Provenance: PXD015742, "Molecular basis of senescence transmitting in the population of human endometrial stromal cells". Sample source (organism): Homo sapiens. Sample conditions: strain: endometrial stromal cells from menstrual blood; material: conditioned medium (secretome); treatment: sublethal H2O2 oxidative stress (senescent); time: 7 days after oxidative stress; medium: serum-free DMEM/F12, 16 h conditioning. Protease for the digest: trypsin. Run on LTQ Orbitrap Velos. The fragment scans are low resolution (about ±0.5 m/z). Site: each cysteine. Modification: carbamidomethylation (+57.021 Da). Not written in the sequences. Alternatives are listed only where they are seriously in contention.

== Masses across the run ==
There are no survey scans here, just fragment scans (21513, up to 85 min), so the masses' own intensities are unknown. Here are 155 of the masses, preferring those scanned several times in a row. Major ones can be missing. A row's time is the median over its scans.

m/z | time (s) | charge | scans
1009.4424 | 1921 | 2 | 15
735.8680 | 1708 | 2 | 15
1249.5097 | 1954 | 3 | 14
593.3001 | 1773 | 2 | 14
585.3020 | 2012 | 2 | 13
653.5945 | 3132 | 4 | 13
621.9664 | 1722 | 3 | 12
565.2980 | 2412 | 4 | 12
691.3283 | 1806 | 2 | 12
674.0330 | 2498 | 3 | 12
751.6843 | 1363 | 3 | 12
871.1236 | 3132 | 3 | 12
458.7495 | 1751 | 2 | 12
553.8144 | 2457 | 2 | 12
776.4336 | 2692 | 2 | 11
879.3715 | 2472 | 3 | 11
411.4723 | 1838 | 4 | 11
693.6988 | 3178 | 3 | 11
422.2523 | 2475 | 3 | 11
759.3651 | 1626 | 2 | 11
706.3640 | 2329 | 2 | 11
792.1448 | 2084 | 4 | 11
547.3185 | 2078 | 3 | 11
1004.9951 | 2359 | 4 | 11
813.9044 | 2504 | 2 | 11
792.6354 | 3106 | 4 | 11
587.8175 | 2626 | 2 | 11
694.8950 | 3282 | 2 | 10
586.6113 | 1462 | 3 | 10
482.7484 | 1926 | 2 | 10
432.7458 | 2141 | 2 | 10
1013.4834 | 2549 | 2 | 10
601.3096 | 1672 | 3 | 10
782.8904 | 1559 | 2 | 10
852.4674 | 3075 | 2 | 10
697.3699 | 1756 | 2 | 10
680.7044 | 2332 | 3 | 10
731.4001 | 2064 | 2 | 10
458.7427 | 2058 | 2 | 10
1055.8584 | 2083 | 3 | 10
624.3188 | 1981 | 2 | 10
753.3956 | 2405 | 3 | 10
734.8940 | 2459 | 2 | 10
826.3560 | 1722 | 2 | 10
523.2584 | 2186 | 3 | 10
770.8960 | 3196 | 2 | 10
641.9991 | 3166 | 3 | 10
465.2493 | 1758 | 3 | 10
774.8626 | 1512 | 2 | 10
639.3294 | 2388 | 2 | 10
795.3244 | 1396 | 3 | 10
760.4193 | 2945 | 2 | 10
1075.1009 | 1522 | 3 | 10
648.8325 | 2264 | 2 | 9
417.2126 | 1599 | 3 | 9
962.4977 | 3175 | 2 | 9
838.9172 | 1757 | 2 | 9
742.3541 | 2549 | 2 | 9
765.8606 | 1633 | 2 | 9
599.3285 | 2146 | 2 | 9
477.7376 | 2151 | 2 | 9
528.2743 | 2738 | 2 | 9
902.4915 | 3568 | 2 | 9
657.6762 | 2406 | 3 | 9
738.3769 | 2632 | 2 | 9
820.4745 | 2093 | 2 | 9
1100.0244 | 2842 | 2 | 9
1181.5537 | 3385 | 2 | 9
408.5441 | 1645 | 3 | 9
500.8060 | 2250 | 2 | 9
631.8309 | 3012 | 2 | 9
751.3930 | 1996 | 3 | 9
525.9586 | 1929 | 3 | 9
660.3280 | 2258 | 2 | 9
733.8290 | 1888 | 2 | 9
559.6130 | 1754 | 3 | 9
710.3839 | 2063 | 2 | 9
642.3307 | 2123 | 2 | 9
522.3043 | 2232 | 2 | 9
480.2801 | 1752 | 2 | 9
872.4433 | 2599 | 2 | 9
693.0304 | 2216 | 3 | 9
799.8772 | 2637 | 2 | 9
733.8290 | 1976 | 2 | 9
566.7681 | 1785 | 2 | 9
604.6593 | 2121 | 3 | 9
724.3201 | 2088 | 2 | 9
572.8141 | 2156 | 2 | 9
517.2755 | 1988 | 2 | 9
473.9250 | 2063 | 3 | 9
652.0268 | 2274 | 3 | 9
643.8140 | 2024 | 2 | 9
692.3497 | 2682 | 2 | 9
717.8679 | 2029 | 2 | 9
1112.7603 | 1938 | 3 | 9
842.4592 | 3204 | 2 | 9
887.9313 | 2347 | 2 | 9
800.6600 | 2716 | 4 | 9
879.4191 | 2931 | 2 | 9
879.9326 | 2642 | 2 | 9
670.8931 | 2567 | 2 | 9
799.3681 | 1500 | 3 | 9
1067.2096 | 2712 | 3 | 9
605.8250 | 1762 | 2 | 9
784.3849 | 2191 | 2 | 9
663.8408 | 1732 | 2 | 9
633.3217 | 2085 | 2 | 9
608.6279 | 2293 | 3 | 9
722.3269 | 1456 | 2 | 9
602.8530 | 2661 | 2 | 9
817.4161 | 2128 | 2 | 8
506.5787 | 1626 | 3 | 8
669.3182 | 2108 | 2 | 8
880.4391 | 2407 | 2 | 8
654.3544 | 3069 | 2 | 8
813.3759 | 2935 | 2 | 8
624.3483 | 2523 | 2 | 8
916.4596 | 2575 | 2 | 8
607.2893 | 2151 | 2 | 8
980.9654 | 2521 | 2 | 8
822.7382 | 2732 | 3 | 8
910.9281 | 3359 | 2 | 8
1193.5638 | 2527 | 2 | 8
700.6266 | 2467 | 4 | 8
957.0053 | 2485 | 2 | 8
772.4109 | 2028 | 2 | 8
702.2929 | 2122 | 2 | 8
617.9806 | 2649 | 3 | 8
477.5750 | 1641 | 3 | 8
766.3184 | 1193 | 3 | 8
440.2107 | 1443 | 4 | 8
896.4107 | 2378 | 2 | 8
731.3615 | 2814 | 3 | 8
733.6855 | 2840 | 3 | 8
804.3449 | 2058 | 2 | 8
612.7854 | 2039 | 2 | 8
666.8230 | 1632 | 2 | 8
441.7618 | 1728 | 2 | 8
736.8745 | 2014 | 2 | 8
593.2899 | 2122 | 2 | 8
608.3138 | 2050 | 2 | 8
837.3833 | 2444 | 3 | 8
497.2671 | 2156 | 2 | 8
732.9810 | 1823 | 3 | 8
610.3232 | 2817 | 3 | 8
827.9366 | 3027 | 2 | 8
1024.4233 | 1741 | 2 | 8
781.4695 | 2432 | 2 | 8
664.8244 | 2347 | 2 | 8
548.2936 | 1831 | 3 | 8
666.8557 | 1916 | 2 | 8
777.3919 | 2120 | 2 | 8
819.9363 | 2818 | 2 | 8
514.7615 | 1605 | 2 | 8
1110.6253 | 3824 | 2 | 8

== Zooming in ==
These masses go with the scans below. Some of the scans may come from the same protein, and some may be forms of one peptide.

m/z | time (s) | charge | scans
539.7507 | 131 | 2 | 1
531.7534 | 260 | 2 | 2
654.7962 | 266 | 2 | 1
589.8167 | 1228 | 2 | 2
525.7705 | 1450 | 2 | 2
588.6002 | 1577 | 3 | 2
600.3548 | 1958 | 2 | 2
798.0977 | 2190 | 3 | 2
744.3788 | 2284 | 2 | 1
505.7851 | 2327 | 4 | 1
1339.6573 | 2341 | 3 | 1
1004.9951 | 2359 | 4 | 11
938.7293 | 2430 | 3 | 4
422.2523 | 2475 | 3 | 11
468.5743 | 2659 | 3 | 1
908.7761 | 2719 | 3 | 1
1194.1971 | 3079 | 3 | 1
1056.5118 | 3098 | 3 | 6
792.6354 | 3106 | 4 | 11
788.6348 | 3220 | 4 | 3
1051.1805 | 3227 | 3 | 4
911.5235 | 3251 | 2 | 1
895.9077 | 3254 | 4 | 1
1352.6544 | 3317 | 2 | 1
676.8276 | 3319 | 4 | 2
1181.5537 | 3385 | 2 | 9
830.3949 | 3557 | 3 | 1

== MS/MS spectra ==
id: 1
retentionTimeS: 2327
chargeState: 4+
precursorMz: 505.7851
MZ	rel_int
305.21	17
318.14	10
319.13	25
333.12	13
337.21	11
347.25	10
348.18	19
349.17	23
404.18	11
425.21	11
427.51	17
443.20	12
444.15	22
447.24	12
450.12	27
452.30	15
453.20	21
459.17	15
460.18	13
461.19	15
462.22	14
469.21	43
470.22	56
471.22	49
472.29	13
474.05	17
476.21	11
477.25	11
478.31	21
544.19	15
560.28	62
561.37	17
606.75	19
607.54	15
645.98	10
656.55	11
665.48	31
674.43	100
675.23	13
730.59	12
Matched peaks: 404.18 = y4; 560.28 = y6 +GV; 730.59 = y8 +GI; 645.98 = b12 2+; 674.43 = b13 2+ +G; 665.48 = b13-H2O 2+; 561.37 = y6 isotope
Interpretation: TTLTGLRPGTEYGIGVSAVK (probable)
From: Tenascin (TNC, P24821)

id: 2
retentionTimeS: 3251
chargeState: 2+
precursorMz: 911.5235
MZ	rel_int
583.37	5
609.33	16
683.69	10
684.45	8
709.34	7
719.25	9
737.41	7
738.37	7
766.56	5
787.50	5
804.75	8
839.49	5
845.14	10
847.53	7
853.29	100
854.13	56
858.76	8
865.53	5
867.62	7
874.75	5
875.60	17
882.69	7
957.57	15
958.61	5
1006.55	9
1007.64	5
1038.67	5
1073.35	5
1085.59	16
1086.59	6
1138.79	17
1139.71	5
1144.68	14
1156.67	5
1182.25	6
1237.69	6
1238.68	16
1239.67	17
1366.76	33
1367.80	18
Matched peaks: 787.50 = y6; 957.57 = y8 +GL; 1085.59 = y10 +GA; 1156.67 = y11 +A; 1366.76 = y13 +PL; 683.69 = y13 2+; 737.41 = b8; 865.53 = b10 +GA; 847.53 = b10-H2O; 709.34 = a8; 766.56 = a9; 719.25 = b8-H2O or y14 2+; 958.61 = y8 isotope; 1086.59 = y10 isotope; 1367.80 = y13 isotope
Interpretation: ALSLAPLAGAGLELQLER (probable)
From: Protein HEG homolog 1 (HEG1, Q9ULI3)

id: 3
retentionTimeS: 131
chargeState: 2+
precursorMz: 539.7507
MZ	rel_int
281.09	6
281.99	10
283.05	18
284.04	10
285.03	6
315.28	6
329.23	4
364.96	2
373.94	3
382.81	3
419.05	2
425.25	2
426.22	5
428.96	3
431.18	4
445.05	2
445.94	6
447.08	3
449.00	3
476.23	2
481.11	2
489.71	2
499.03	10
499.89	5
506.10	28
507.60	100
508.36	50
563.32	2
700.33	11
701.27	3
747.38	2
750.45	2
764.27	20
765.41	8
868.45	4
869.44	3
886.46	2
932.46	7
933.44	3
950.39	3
Matched peaks: 315.28 = y3 +PAK; 750.45 = y7; 329.23 = b3 +RGD; 476.23 = b4 +M[+15.9949]; 563.32 = b5 +S; 764.27 = b7 +SN; 932.46 = b9 +PA; 747.38 = b7-NH3; 765.41 = b7 isotope; 933.44 = b9 isotope
Interpretation: RGDM[+15.9949]SSNPAK (confident)
From: Tenascin (TNC, P24821)

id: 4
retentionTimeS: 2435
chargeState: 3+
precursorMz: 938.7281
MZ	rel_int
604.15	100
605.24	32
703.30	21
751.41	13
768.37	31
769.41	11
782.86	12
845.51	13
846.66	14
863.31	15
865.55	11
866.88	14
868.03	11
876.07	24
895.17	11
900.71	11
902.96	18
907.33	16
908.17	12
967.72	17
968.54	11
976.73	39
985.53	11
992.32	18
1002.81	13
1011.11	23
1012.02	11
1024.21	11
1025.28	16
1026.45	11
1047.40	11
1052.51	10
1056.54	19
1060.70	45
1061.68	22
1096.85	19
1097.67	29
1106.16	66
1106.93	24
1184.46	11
Matched peaks: 604.15 = y5; 703.30 = y6 +V; 863.31 = y7 +C; 992.32 = y8 +E; 768.37 = b8; 976.73 = b18 2+; 1056.54 = b19 2+ +C; 1106.16 = b20 2+ +V; 902.96 = b17-H2O 2+; 1047.40 = b19-H2O 2+; 605.24 = y5 isotope; 769.41 = b8 isotope
Interpretation: VQPANNGSPCPELEEEAECVPDNCV (probable)
From: Spondin-2 (SPON2, Q9BUD6)

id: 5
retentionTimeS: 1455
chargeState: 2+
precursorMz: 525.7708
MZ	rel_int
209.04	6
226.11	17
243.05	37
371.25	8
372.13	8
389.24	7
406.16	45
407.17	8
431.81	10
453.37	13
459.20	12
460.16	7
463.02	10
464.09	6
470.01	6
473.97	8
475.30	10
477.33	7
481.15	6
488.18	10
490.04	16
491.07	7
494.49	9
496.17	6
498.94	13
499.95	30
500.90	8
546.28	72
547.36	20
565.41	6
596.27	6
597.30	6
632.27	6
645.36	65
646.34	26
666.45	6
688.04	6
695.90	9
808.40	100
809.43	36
Matched peaks: 459.20 = y4; 546.28 = y5 +S; 645.36 = y6 +V; 808.40 = y7 +Y; 243.05 = b2 +NQ; 406.16 = b3 +Y; 226.11 = b2-NH3; 389.24 = b3-NH3; 488.18 = b4-NH3; 407.17 = b3 isotope; 547.36 = y5 isotope; 646.34 = y6 isotope; 809.43 = y7 isotope
Interpretation: NQYVSNGLR (confident)
From: Spondin-2 (SPON2, Q9BUD6)

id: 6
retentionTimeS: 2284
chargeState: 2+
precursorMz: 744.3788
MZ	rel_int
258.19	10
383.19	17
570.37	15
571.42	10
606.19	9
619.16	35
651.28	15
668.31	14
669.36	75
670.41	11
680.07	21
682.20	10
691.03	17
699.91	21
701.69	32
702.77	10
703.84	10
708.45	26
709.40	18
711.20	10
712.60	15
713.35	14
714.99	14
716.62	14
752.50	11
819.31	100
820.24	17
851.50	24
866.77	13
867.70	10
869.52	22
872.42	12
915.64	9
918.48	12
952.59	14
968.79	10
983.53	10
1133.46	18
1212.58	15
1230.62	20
Matched peaks: 258.19 = y3 +PAA; 619.16 = y6 +NSC; 819.31 = y8 +SI; 918.48 = y9 +V; 1133.46 = y12 +SGA; 570.37 = b7; 669.36 = b8 +V; 869.52 = b10 +SI; 983.53 = b11 +N; 1230.62 = b13 +SC; 651.28 = b8-H2O; 851.50 = b10-H2O; 1212.58 = b13-H2O; 670.41 = b8 isotope; 820.24 = y8 isotope
Interpretation: AALVSGAVSINSCPAA (probable)
From: Laminin subunit alpha-4 (LAMA4, Q16363)

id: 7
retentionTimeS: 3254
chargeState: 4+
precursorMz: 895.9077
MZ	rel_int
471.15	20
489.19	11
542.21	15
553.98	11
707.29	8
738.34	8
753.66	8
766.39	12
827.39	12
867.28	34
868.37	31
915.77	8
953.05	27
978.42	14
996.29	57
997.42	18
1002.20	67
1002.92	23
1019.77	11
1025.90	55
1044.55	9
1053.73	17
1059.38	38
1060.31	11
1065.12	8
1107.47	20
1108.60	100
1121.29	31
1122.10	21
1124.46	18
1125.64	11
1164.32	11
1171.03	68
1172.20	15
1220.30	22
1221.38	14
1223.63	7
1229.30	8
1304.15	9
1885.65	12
Matched peaks: 766.39 = y6; 867.28 = y7 +T; 996.29 = y8 +E; 1124.46 = y9 +Q; 1223.63 = y10 +V; 1044.55 = y17 2+; 953.05 = y23 3+; 1002.20 = y24 3+ +F; 1025.90 = y25 3+ +A; 1059.38 = y26 3+ +T; 1108.60 = y27 3+ +F; 753.66 = b18 3+; 1229.30 = b20 2+ +VV; 489.19 = b4-H2O; 707.29 = b6-H2O; 1121.29 = b18-H2O 2+; 1220.30 = b20-H2O 2+; 1019.77 = y25-H2O 3+ or y25-NH3 3+; 1107.47 = y9-NH3 or b27 3+; 997.42 = y8 isotope; 1125.64 = y9 isotope
Interpretation: EEFTAFLHPEEYDYMKDIVVQETM[+15.9949]EDIDK (confident)
From: Calumenin (CALU, O43852)

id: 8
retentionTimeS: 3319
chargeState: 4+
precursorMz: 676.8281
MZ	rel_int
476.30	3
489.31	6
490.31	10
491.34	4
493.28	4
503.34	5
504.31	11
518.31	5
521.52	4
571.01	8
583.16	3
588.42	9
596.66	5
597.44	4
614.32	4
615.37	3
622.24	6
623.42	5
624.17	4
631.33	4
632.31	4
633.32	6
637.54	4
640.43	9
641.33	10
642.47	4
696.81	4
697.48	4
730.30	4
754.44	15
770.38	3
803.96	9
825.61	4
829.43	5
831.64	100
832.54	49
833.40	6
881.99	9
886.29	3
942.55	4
Matched peaks: 696.81 = y11 2+; 754.44 = y12 2+ +D; 803.96 = y13 2+ +V; 881.99 = y15 2+ +VG; 588.42 = y15 3+; 831.64 = y21 3+; 942.55 = b8; 614.32 = y4-H2O; 476.30 = b5-H2O
Interpretation: IVPSPDWFVGVDSLDLCDGDRWR (probable)
From: Spondin-2 (SPON2, Q9BUD6)

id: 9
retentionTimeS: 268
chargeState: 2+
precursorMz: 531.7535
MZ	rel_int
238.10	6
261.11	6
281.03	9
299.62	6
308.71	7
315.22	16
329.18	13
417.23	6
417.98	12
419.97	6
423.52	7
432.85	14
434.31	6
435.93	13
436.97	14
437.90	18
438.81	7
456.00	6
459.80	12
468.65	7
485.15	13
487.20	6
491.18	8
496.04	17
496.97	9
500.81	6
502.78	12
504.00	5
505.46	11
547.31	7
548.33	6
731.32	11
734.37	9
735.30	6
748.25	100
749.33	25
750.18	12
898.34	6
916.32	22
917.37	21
Compared with scan 3, the neutral mass is about 15.99 Da lighter. The peaks in common include scan 3's b3 and y3. Shifted by that mass: scan 3's b5 to 547.31, b7 to 748.25, b9 to 916.32, y7 to 734.37.
Matched peaks: 315.22 = y3 +PAK; 734.37 = y7; 329.18 = b3 +RGD; 547.31 = b5 +MS; 748.25 = b7 +SN; 916.32 = b9 +PA; 731.32 = b7-NH3; 898.34 = b9-H2O; 749.33 = b7 isotope
Interpretation: RGDMSSNPAK (confident)
From: Tenascin (TNC, P24821)

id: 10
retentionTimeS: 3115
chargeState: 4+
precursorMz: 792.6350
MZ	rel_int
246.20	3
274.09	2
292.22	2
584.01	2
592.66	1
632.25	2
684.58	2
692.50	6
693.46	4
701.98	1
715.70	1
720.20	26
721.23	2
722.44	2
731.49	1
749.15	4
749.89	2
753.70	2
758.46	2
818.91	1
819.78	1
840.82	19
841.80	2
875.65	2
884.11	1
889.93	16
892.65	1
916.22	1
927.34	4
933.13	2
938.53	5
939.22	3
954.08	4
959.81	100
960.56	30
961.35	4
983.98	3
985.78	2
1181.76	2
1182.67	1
Matched peaks: 758.46 = y5; 692.50 = y12 2+; 749.15 = y13 2+ +L; 985.78 = y17 2+; 927.34 = y24 3+; 959.81 = y25 3+ +P; 840.82 = y22 3+ or y15-NH3 2+
Interpretation: QYPLFRPPAQWSSLLGAAHSSDYSM[+15.9949]WR (probable)
From: Spondin-2 (SPON2, Q9BUD6)

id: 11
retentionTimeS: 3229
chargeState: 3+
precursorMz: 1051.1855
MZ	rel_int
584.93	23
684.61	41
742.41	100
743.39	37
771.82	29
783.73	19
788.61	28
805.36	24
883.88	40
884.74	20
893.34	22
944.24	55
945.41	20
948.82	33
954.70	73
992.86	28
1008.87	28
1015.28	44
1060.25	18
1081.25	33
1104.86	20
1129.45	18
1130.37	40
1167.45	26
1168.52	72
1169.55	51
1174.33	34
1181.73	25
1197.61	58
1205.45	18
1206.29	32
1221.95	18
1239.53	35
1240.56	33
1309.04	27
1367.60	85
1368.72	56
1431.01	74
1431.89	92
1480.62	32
Matched peaks: 742.41 = y5; 944.24 = y7 +SD; 1168.52 = y9 +HS; 584.93 = y9 2+; 1239.53 = y10 +A; 1367.60 = y12 +GA; 1480.62 = y13 +L; 1174.33 = y21 2+; 1431.01 = y25 2+; 1008.87 = y26 3+ +Y; 805.36 = b6; 893.34 = b15 2+; 992.86 = b18 2+ +GAA; 1104.86 = b20 2+ +HS; 1205.45 = b22 2+ +SD; 788.61 = y14-H2O 2+; 743.39 = y5 isotope; 945.41 = y7 isotope; 1169.55 = y9 isotope; 1240.56 = y10 isotope; 1368.72 = y12 isotope
Interpretation: QYPLFRPPAQWSSLLGAAHSSDYSMWR (probable)
From: Spondin-2 (SPON2, Q9BUD6)

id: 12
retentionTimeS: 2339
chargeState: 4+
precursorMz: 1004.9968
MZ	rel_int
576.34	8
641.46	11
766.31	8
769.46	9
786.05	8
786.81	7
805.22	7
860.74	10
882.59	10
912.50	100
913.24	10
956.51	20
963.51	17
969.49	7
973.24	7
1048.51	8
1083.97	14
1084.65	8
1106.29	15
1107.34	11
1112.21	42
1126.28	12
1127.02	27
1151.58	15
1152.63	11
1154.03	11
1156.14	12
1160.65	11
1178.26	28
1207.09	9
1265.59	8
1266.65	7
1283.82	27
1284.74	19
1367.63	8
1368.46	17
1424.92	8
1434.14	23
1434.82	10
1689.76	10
Matched peaks: 641.46 = y6; 1127.02 = y22 2+; 1126.28 = b33 3+
Interpretation: LENVAGPRSADEADELPPDLPKPPSPAPSSEDPGLAQPR (possible)
From: Bromo adjacent homology domain-containing 1 protein (BAHD1, Q8TBE0), if the peptide is right

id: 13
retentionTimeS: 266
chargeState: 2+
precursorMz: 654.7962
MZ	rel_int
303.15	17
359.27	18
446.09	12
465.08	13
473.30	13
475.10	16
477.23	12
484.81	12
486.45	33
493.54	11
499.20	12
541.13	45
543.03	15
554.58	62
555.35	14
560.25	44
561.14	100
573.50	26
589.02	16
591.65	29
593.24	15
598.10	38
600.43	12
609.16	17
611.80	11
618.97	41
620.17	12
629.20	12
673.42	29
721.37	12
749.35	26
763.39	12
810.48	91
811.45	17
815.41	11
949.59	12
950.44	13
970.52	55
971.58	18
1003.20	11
Matched peaks: 359.27 = y3 +SPR; 473.30 = y4 +N; 560.25 = y5 +S; 673.42 = y6 +L; 810.48 = y7 +H; 970.52 = y8 +C; 554.58 = y9 2+ +H; 598.10 = y10 2+ +S; 499.20 = b4; 749.35 = b6 +HL; 950.44 = b8 +SN; 721.37 = a6; 811.45 = y7 isotope; 971.58 = y8 isotope
Interpretation: NSHCHLSNSPR (confident)
From: Laminin subunit alpha-4 (LAMA4, Q16363)

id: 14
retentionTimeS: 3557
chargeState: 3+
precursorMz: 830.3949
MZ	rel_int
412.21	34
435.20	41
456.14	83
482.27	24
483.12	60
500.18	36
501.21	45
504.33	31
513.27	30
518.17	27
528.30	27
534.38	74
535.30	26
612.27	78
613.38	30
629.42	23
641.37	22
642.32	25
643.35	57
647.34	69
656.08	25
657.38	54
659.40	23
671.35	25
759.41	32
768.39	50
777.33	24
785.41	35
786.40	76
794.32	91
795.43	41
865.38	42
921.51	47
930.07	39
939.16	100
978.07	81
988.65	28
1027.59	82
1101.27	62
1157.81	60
Matched peaks: 435.20 = y3 +FLR; 534.38 = y4 +V; 647.34 = y5 +I; 785.41 = y14 2+; 865.38 = y15 2+ +C; 939.16 = y16 2+ +F; 988.65 = y17 2+ +V; 518.17 = b9 2+; 642.32 = b11 2+ +M[+15.9949]T; 1157.81 = b21 2+; 629.42 = y5-H2O; 535.30 = y4 isotope
Interpretation: AEALEVFCDM[+15.9949]TSDGGGWIVFLR (probable)
From: Tenascin (TNC, P24821)

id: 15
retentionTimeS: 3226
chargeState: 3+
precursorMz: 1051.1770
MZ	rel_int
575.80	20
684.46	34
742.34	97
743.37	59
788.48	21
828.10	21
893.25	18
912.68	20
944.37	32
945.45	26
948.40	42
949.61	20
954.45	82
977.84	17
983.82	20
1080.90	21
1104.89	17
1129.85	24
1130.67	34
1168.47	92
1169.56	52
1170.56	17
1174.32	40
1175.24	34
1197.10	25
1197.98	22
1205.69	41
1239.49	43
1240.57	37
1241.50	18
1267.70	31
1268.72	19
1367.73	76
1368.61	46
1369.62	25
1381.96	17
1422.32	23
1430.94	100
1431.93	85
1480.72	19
The same precursor as scan 11 and at about the same time. Shared peaks include that scan's b20 2+, b22 2+, y5, y7, y9, y10, y21 2+ and y25 2+.
Matched peaks: 742.34 = y5; 944.37 = y7 +SD; 1168.47 = y9 +HS; 1239.49 = y10 +A; 684.46 = y12 2+ +GA; 977.84 = y17 2+; 1174.32 = y21 2+; 1381.96 = y24 2+ +LFR; 1430.94 = y25 2+ +P; 954.45 = y25 3+; 893.25 = b15 2+; 1104.89 = b20 2+; 1205.69 = b22 2+ +SD; 912.68 = b16-H2O 2+; 788.48 = y14-H2O 2+ or b6-NH3; 1367.73 = y12 or b11-NH3; 743.37 = y5 isotope; 1169.56 = y9 isotope; 1240.57 = y10 isotope
Interpretation: QYPLFRPPAQWSSLLGAAHSSDYSMWR (probable)
From: Spondin-2 (SPON2, Q9BUD6)

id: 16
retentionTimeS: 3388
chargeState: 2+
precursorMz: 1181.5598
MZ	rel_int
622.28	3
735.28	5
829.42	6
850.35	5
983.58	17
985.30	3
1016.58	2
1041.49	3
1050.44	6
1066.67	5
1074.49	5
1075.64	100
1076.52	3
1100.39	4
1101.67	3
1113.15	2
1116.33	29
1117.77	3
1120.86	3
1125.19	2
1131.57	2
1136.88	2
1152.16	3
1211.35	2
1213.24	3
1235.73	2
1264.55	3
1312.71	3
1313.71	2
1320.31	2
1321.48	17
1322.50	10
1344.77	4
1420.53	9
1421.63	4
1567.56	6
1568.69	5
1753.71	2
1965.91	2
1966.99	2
Matched peaks: 622.28 = y5; 735.28 = y6 +L; 850.35 = y7 +D; 1050.44 = y9 +SL; 1264.55 = y11 +VD; 1321.48 = y12 +G; 1420.53 = y13 +V; 1567.56 = y14 +F; 1753.71 = y15 +W; 1965.91 = y17 +PD; 983.58 = y17 2+; 1075.64 = y19 2+ +PS; 1125.19 = y20 2+ +V; 1041.49 = b9; 1312.71 = b12 +GVD; 1313.71 = b12 isotope; 1322.50 = y12 isotope; 1421.63 = y13 isotope; 1568.69 = y14 isotope; 1966.99 = y17 isotope
Interpretation: IVPSPDWFVGVDSLDLCDGDR (confident)
From: Spondin-2 (SPON2, Q9BUD6)

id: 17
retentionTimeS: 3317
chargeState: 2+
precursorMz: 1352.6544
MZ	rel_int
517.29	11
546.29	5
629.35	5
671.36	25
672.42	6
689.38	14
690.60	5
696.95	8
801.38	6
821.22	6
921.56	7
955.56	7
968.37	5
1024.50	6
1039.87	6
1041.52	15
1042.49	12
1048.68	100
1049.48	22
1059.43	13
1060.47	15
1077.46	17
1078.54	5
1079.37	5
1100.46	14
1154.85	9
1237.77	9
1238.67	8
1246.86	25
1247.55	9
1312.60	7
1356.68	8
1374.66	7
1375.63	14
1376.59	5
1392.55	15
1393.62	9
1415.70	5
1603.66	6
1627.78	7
Against scan 16, the neutral mass is about 342.19 Da heavier. Shared peaks include that scan's b9 and b12. Moved by the same mass, divided by the ion's charge: that scan's y6 to 1077.46 (y8 here), y9 to 1392.55 (y11 here), y17 2+ to 1154.85 (y19 2+ here), y19 2+ to 1246.86 (y21 2+ here).
Matched peaks: 517.29 = y3 +RWR; 689.38 = y5 +GD; 1077.46 = y8 +LCD; 1392.55 = y11 +SLD; 696.95 = y11 2+; 955.56 = y16 2+; 1048.68 = y17 2+ +W; 1154.85 = y19 2+ +PD; 1246.86 = y21 2+ +PS; 1041.52 = b9; 1312.60 = b12 +GVD; 1627.78 = b15 +SLD; 671.36 = y5-H2O; 1059.43 = y8-H2O; 1060.47 = y8-NH3; 1374.66 = y11-H2O; 1375.63 = y11-NH3; 1237.77 = y21-H2O 2+; 1024.50 = b9-NH3; 672.42 = y5-H2O isotope; 1042.49 = b9 isotope; 1078.54 = y8 isotope; 1376.59 = y11-NH3 isotope; 1393.62 = y11 isotope
Interpretation: IVPSPDWFVGVDSLDLCDGDRWR (probable)
From: Spondin-2 (SPON2, Q9BUD6)

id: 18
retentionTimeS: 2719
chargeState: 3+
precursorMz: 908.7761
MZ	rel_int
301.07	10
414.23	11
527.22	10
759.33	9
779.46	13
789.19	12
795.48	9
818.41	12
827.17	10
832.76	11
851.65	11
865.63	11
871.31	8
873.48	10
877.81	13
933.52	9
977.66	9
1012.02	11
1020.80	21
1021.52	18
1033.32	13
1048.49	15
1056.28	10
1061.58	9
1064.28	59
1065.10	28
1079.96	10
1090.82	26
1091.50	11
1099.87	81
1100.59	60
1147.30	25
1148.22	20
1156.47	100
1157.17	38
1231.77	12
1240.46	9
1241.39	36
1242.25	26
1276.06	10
Matched peaks: 818.41 = y8; 933.52 = y9 +D; 1061.58 = y10 +Q; 1020.80 = y18 2+; 1064.28 = y19 2+ +S; 1099.87 = y20 2+ +A; 1156.47 = y21 2+ +I; 1241.39 = y23 2+ +GL; 301.07 = b3 +NEG; 414.23 = b4 +L; 527.22 = b5 +I; 832.76 = b15 2+; 1033.32 = b19 2+; 1240.46 = b23 2+; 1276.06 = b24 2+ +A; 779.46 = y14-H2O 2+; 1147.30 = y21-H2O 2+; 1090.82 = b20 2+ or y20-H2O 2+
Interpretation: NEGLIASSFTETHYLQDGTDVSLAR (confident)
From: Disintegrin and metalloproteinase domain-containing protein 12 (ADAM12, O43184)

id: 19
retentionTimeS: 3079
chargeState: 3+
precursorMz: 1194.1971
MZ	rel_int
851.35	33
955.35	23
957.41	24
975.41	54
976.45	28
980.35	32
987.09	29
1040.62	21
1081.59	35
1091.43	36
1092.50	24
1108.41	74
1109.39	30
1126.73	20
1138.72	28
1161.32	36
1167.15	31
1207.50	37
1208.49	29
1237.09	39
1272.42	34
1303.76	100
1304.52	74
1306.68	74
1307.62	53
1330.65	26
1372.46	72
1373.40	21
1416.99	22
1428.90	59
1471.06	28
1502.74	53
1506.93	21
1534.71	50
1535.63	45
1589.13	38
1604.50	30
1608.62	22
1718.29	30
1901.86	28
Matched peaks: 851.35 = y7; 980.35 = y8 +E; 1108.41 = y9 +Q; 1207.50 = y10 +V; 1306.68 = y11 +V; 1534.71 = y13 +DI; 987.09 = y16 2+ +YM[+15.9949]K; 1303.76 = y21 2+; 1372.46 = y22 2+ +H; 1428.90 = y23 2+ +L; 975.41 = b8; 1330.65 = b11 +PEE; 1608.62 = b13 +YD; 1081.59 = b17 2+; 1237.09 = b20 2+ +IVV; 1091.43 = y9-NH3; 957.41 = b8-H2O; 976.45 = b8 isotope; 1092.50 = y9-NH3 isotope; 1109.39 = y9 isotope; 1208.49 = y10 isotope; 1307.62 = y11 isotope; 1535.63 = y13 isotope
Interpretation: EEFTAFLHPEEYDYM[+15.9949]KDIVVQETMEDIDK (probable)
From: Calumenin (CALU, O43852)

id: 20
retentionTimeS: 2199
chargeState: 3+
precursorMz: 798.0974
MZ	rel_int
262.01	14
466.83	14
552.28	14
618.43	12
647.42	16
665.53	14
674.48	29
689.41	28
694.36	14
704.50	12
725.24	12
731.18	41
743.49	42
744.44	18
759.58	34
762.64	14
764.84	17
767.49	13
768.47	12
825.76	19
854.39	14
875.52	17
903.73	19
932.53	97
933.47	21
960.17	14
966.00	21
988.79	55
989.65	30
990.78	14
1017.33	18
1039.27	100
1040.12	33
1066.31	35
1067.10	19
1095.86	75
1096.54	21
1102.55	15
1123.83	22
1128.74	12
Against scan 1, the neutral mass is about 372.16 Da heavier. Shared peaks include scan 1's b13 2+. Shifted by that mass: scan 1's y6 to 932.53 (y9 here), y8 to 1102.55 (y11 here).
Matched peaks: 262.01 = y2 +DK; 618.43 = y5 +VKE; 689.41 = y6 +A; 875.52 = y8 +VS; 932.53 = y9 +G; 466.83 = y9 2+; 1102.55 = y11 +GI; 552.28 = y11 2+; 825.76 = y16 2+; 903.73 = y17 2+ +R; 960.17 = y18 2+ +L; 988.79 = y19 2+ +G; 1039.27 = y20 2+ +T; 1095.86 = y21 2+ +L; 764.84 = y22 3+ +T; 743.49 = b7; 674.48 = b13 2+; 731.18 = b14 2+ +I; 759.58 = b15 2+ +G; 1066.31 = b21 2+; 1123.83 = b22 2+ +D; 665.53 = b13-H2O 2+; 744.44 = b7 isotope; 933.47 = y9 isotope
Interpretation: TTLTGLRPGTEYGIGVSAVKEDK (confident)
From: Tenascin (TNC, P24821)

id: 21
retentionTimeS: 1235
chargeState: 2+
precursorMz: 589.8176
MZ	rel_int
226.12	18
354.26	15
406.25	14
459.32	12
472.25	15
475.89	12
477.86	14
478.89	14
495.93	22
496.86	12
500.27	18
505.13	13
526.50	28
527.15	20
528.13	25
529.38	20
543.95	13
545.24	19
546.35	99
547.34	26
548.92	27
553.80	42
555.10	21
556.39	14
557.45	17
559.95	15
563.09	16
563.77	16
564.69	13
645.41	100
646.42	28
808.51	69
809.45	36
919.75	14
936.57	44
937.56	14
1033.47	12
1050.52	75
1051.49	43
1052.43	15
Against scan 5, this peptide measures about 128.09 Da heavier. The peaks in common include scan 5's y4, y5, y6 and y7.
Matched peaks: 459.32 = y4; 546.35 = y5 +S; 645.41 = y6 +V; 808.51 = y7 +Y; 936.57 = y8 +Q; 1050.52 = y9 +N; 226.12 = b2-NH3; 354.26 = b3-NH3; 547.34 = y5 isotope; 646.42 = y6 isotope; 809.45 = y7 isotope; 937.56 = y8 isotope; 1051.49 = y9 isotope
Interpretation: KNQYVSNGLR (confident)
From: Spondin-2 (SPON2, Q9BUD6)

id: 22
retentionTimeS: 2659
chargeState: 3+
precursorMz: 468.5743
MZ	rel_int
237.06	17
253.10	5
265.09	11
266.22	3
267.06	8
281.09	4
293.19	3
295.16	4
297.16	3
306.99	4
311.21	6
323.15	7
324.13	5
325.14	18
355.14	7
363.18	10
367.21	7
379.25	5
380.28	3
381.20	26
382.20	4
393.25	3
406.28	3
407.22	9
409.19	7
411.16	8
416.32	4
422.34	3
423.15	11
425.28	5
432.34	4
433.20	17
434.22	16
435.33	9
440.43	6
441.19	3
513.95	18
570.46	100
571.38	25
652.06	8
Matched peaks: 432.34 = y4; 381.20 = b4; 422.34 = b7 2+ +WLY; 363.18 = b4-H2O or y6 2+; 382.20 = b4 isotope
Interpretation: VSHGWLYEGLSR (confident)
From: Src-like-adapter 2 (SLA2, Q9H6Q3)

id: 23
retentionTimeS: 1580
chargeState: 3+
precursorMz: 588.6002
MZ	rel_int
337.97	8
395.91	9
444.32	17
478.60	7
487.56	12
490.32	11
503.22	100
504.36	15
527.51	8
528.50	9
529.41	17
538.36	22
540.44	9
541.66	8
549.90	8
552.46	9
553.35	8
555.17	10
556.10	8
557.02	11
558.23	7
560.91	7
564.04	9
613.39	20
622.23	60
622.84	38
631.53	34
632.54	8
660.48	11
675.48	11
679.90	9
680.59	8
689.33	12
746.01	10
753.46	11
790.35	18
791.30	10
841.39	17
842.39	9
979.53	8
Matched peaks: 503.22 = y4; 689.33 = y6 +SV; 444.32 = b7 2+; 538.36 = b9 2+ +ST; 631.53 = b11 2+ +SV; 679.90 = b12 2+ +P; 529.41 = b9-H2O 2+; 622.23 = b11-H2O 2+; 395.91 = y7 2+ or b6 2+; 487.56 = y9 2+ or b8 2+; 790.35 = b6 or y7; 504.36 = y4 isotope
Interpretation: HIYNM[+15.9949]DPSTSVPCAR (confident)
From: Laminin subunit alpha-4 (LAMA4, Q16363)

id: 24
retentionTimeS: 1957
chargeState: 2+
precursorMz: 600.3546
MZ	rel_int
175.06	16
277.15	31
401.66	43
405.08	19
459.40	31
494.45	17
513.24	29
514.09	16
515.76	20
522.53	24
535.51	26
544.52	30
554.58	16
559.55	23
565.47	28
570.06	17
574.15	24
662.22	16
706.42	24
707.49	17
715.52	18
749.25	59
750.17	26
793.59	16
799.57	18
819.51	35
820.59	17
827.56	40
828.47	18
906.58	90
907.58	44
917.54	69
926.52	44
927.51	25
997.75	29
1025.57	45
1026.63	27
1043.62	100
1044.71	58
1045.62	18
Matched peaks: 175.06 = y1 +R; 706.42 = y6; 819.51 = y7 +L; 906.58 = y8 +S; 1043.62 = y9 +H; 522.53 = y9 2+; 827.56 = b7; 926.52 = b8 +V; 1025.57 = b9 +V; 277.15 = b2-NH3; 820.59 = y7 isotope; 828.47 = b7 isotope; 907.58 = y8 isotope; 927.51 = b8 isotope; 1026.63 = b9 isotope; 1044.71 = y9 isotope
Interpretation: RHSLVSFVVR (confident)
From: Spondin-2 (SPON2, Q9BUD6)

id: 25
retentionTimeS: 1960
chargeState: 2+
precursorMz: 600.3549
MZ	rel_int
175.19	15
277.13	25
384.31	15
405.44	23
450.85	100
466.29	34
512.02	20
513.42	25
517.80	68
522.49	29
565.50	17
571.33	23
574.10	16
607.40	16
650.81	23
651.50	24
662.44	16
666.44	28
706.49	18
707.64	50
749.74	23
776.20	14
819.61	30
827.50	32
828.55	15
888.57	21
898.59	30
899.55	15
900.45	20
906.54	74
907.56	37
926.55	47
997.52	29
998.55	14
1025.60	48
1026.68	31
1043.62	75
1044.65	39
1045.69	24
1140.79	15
Same precursor as scan 24 and at about the same time. Recurring here: scan 24's b8, b9, y1, y6, y7, y8, y9 and y9 2+.
Matched peaks: 175.19 = y1 +R; 607.40 = y5; 706.49 = y6 +V; 819.61 = y7 +L; 906.54 = y8 +S; 1043.62 = y9 +H; 522.49 = y9 2+; 827.50 = b7; 926.55 = b8 +V; 1025.60 = b9 +V; 888.57 = y8-H2O; 277.13 = b2-NH3; 662.44 = b6-H2O; 466.29 = a4; 513.42 = b9 2+ or y9-H2O 2+; 828.55 = b7 isotope; 907.56 = y8 isotope; 1026.68 = b9 isotope; 1044.65 = y9 isotope
Interpretation: RHSLVSFVVR (confident)
From: Spondin-2 (SPON2, Q9BUD6)

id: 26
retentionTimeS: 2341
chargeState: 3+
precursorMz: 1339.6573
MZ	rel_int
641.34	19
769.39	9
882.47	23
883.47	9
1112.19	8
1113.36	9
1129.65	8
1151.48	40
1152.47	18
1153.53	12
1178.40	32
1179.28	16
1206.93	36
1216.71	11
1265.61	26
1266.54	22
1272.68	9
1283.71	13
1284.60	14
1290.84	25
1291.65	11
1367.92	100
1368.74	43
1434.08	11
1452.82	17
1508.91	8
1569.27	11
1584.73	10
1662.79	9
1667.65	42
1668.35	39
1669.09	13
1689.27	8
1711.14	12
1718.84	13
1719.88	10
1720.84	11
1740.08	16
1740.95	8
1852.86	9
Matched peaks: 769.39 = y22 3+; 882.47 = b23 3+; 1290.84 = b37 3+; 1129.65 = y12-H2O; 1283.71 = y14-H2O; 1284.60 = y14-NH3
Interpretation: LM[+15.9949]RLACPAPSGKSEVPERPNNCYAGPSNVGAGSLDISK picked at isotope +1 (unlikely); else LENVAGPRSADEADELPPDLPKPPSPAPSSEDPGLAQPR (unlikely)

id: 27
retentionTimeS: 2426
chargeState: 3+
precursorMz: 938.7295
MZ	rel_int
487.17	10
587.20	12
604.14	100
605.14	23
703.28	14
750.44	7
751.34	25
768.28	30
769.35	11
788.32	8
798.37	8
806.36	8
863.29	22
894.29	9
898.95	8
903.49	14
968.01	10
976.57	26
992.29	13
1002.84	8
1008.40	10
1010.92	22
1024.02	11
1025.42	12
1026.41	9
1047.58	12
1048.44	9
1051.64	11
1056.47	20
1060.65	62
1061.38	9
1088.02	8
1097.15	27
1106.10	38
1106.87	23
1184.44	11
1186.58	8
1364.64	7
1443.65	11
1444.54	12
Same precursor as scan 4 and at about the same time. The peaks in common include that scan's b8, b18 2+, b19 2+, b20 2+, y5, y6, y7 and y8.
Matched peaks: 604.14 = y5; 703.28 = y6 +V; 863.29 = y7 +C; 992.29 = y8 +E; 768.28 = b8; 1025.42 = b10 +PC; 1364.64 = b13 +PEL; 976.57 = b18 2+; 1056.47 = b19 2+ +C; 1106.10 = b20 2+ +V; 587.20 = y5-NH3; 750.44 = b8-H2O; 751.34 = b8-NH3; 1008.40 = b10-NH3; 1047.58 = b19-H2O 2+; 1097.15 = b20-H2O 2+; 605.14 = y5 isotope; 769.35 = b8 isotope; 1026.41 = b10 isotope
Interpretation: VQPANNGSPCPELEEEAECVPDNCV (probable)
From: Spondin-2 (SPON2, Q9BUD6)

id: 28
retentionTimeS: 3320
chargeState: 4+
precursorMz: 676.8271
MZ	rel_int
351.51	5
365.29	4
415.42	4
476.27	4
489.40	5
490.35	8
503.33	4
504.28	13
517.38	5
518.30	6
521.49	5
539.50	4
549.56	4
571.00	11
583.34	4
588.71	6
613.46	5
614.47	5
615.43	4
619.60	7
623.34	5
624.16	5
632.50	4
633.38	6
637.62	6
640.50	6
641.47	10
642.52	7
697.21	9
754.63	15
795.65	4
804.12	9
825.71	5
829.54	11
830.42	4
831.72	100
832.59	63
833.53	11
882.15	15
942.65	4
Same precursor as scan 8 and at about the same time. The peaks in common include scan 8's y11 2+, y12 2+, y13 2+, y15 2+ and y21 3+.
Matched peaks: 517.38 = y3 +RWR; 632.50 = y4 +D; 697.21 = y11 2+; 754.63 = y12 2+ +D; 804.12 = y13 2+ +V; 882.15 = y15 2+ +VG; 831.72 = y21 3+; 476.27 = b5-H2O
Interpretation: IVPSPDWFVGVDSLDLCDGDRWR (probable)
From: Spondin-2 (SPON2, Q9BUD6)

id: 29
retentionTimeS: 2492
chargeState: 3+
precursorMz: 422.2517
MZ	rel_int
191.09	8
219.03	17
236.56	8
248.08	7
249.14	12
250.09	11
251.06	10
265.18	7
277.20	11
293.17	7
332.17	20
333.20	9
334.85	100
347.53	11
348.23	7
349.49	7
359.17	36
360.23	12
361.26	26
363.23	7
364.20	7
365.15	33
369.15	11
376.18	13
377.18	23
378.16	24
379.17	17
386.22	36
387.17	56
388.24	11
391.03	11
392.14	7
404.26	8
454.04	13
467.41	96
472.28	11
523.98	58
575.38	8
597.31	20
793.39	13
Matched peaks: 359.17 = y3 +PSR; 472.28 = y4 +L; 236.56 = y4 2+; 334.85 = y6 2+ +PV; 467.41 = y9 2+ +PPA; 523.98 = y10 2+ +I; 219.03 = b2 +AF; 332.17 = b3 +I; 347.53 = b7 2+; 793.39 = b8 +V; 454.04 = b9 2+ +L; 361.26 = y7-H2O 2+; 191.09 = a2; 597.31 = b6 or y11 2+; 360.23 = y3 isotope
Interpretation: AFIPPAPVLPSR (probable)
From: Spondin-2 (SPON2, Q9BUD6)

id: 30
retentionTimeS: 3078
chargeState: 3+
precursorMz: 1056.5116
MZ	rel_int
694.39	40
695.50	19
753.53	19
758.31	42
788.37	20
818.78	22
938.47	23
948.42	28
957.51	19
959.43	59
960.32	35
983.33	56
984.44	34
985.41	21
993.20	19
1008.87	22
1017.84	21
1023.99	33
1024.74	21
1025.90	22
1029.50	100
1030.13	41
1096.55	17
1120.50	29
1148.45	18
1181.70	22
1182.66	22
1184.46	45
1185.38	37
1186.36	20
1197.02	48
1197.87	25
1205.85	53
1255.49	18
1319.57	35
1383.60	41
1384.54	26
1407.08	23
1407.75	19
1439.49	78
Against scan 11, the neutral mass is about 15.98 Da heavier. Shared peaks include that scan's b22 2+. Shifted by that mass: that scan's y5 to 758.31, y9 to 1184.46, y10 to 1255.49, y12 to 1383.60.
Matched peaks: 758.31 = y5; 1184.46 = y9; 1255.49 = y10 +A; 1383.60 = y12 +GA; 959.43 = y25 3+; 957.51 = b17 2+; 1148.45 = b21 2+; 1205.85 = b22 2+ +D; 788.37 = b6-NH3 or y21 3+; 1185.38 = y9 isotope; 1384.54 = y12 isotope
Interpretation: QYPLFRPPAQWSSLLGAAHSSDYSM[+15.9949]WR (probable)
From: Spondin-2 (SPON2, Q9BUD6)

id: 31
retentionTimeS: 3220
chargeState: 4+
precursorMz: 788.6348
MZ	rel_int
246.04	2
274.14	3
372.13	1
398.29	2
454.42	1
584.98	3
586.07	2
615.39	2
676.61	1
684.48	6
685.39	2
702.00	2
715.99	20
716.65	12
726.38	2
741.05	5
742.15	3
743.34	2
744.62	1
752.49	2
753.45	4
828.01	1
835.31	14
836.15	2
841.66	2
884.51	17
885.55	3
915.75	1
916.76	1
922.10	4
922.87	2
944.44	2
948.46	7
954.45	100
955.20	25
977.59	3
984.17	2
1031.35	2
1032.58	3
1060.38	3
Same neutral mass as scan 15, in a different charge state and at about the same time. Recurring here: scan 15's y7, y12 2+, y17 2+ and y25 3+.
Matched peaks: 944.44 = y7; 1031.35 = y8 +S; 584.98 = y9 2+ +H; 684.48 = y12 2+ +GAA; 741.05 = y13 2+ +L; 977.59 = y17 2+; 835.31 = y22 3+; 954.45 = y25 3+ +PLF; 1032.58 = y18-H2O 2+; 274.14 = b2-H2O
Interpretation: QYPLFRPPAQWSSLLGAAHSSDYSMWR (probable)
From: Spondin-2 (SPON2, Q9BUD6)

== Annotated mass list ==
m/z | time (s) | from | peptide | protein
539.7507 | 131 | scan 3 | RGDM[+15.9949]SSNPAK | TNC
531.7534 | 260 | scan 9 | RGDMSSNPAK | TNC
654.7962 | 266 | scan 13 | NSHCHLSNSPR | LAMA4
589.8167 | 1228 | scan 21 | KNQYVSNGLR | SPON2
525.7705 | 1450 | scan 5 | NQYVSNGLR | SPON2
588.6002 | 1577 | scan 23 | HIYNM[+15.9949]DPSTSVPCAR | LAMA4
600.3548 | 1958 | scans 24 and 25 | RHSLVSFVVR | SPON2
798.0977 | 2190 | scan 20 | TTLTGLRPGTEYGIGVSAVKEDK | TNC
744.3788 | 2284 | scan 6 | AALVSGAVSINSCPAA | LAMA4
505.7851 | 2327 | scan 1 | TTLTGLRPGTEYGIGVSAVK | TNC
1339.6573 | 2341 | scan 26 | LM[+15.9949]RLACPAPSGKSEVPERPNNCYAGPSNVGAGSLDISK picked at isotope +1 (only a guess) | -
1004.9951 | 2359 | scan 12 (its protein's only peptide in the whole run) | LENVAGPRSADEADELPPDLPKPPSPAPSSEDPGLAQPR (only a guess) | BAHD1, if the peptide is right (rests on one peptide)
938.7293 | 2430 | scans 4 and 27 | VQPANNGSPCPELEEEAECVPDNCV | SPON2
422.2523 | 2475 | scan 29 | AFIPPAPVLPSR | SPON2
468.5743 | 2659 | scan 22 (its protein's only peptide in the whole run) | VSHGWLYEGLSR | SLA2 (rests on one peptide)
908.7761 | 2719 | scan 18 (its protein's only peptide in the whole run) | NEGLIASSFTETHYLQDGTDVSLAR | ADAM12 (rests on one peptide)
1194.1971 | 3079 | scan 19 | EEFTAFLHPEEYDYM[+15.9949]KDIVVQETMEDIDK | CALU
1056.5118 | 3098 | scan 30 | QYPLFRPPAQWSSLLGAAHSSDYSM[+15.9949]WR | SPON2
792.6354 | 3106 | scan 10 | QYPLFRPPAQWSSLLGAAHSSDYSM[+15.9949]WR | SPON2
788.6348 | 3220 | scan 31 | QYPLFRPPAQWSSLLGAAHSSDYSMWR | SPON2
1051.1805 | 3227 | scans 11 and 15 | QYPLFRPPAQWSSLLGAAHSSDYSMWR | SPON2
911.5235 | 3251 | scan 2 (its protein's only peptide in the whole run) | ALSLAPLAGAGLELQLER | HEG1 (rests on one peptide)
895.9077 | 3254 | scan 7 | EEFTAFLHPEEYDYMKDIVVQETM[+15.9949]EDIDK | CALU
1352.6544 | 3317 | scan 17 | IVPSPDWFVGVDSLDLCDGDRWR | SPON2
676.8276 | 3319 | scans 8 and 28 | IVPSPDWFVGVDSLDLCDGDRWR | SPON2
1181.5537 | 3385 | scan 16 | IVPSPDWFVGVDSLDLCDGDR | SPON2
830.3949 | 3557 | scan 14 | AEALEVFCDM[+15.9949]TSDGGGWIVFLR | TNC

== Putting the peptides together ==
- Scans 1, 3, 9, 14 and 20: 4 peptides of Tenascin (TNC, P24821). These scans cover residues 877-886, 950-972 and 2007-2028 of its 2201 residues.
- Scans 4, 5, 8, 10, 11, 15, 16, 17, 21, 24, 25, 27, 28, 29, 30 and 31: 8 peptides of Spondin-2 (SPON2, Q9BUD6). These scans cover residues 59-95, 145-177, 250-261 and 307-331 of its 331 residues.
- Scans 6, 13 and 23: 3 peptides of Laminin subunit alpha-4 (LAMA4, Q16363). These scans cover residues 1023-1037, 1454-1464 and 1808-1823 of its 1823 residues.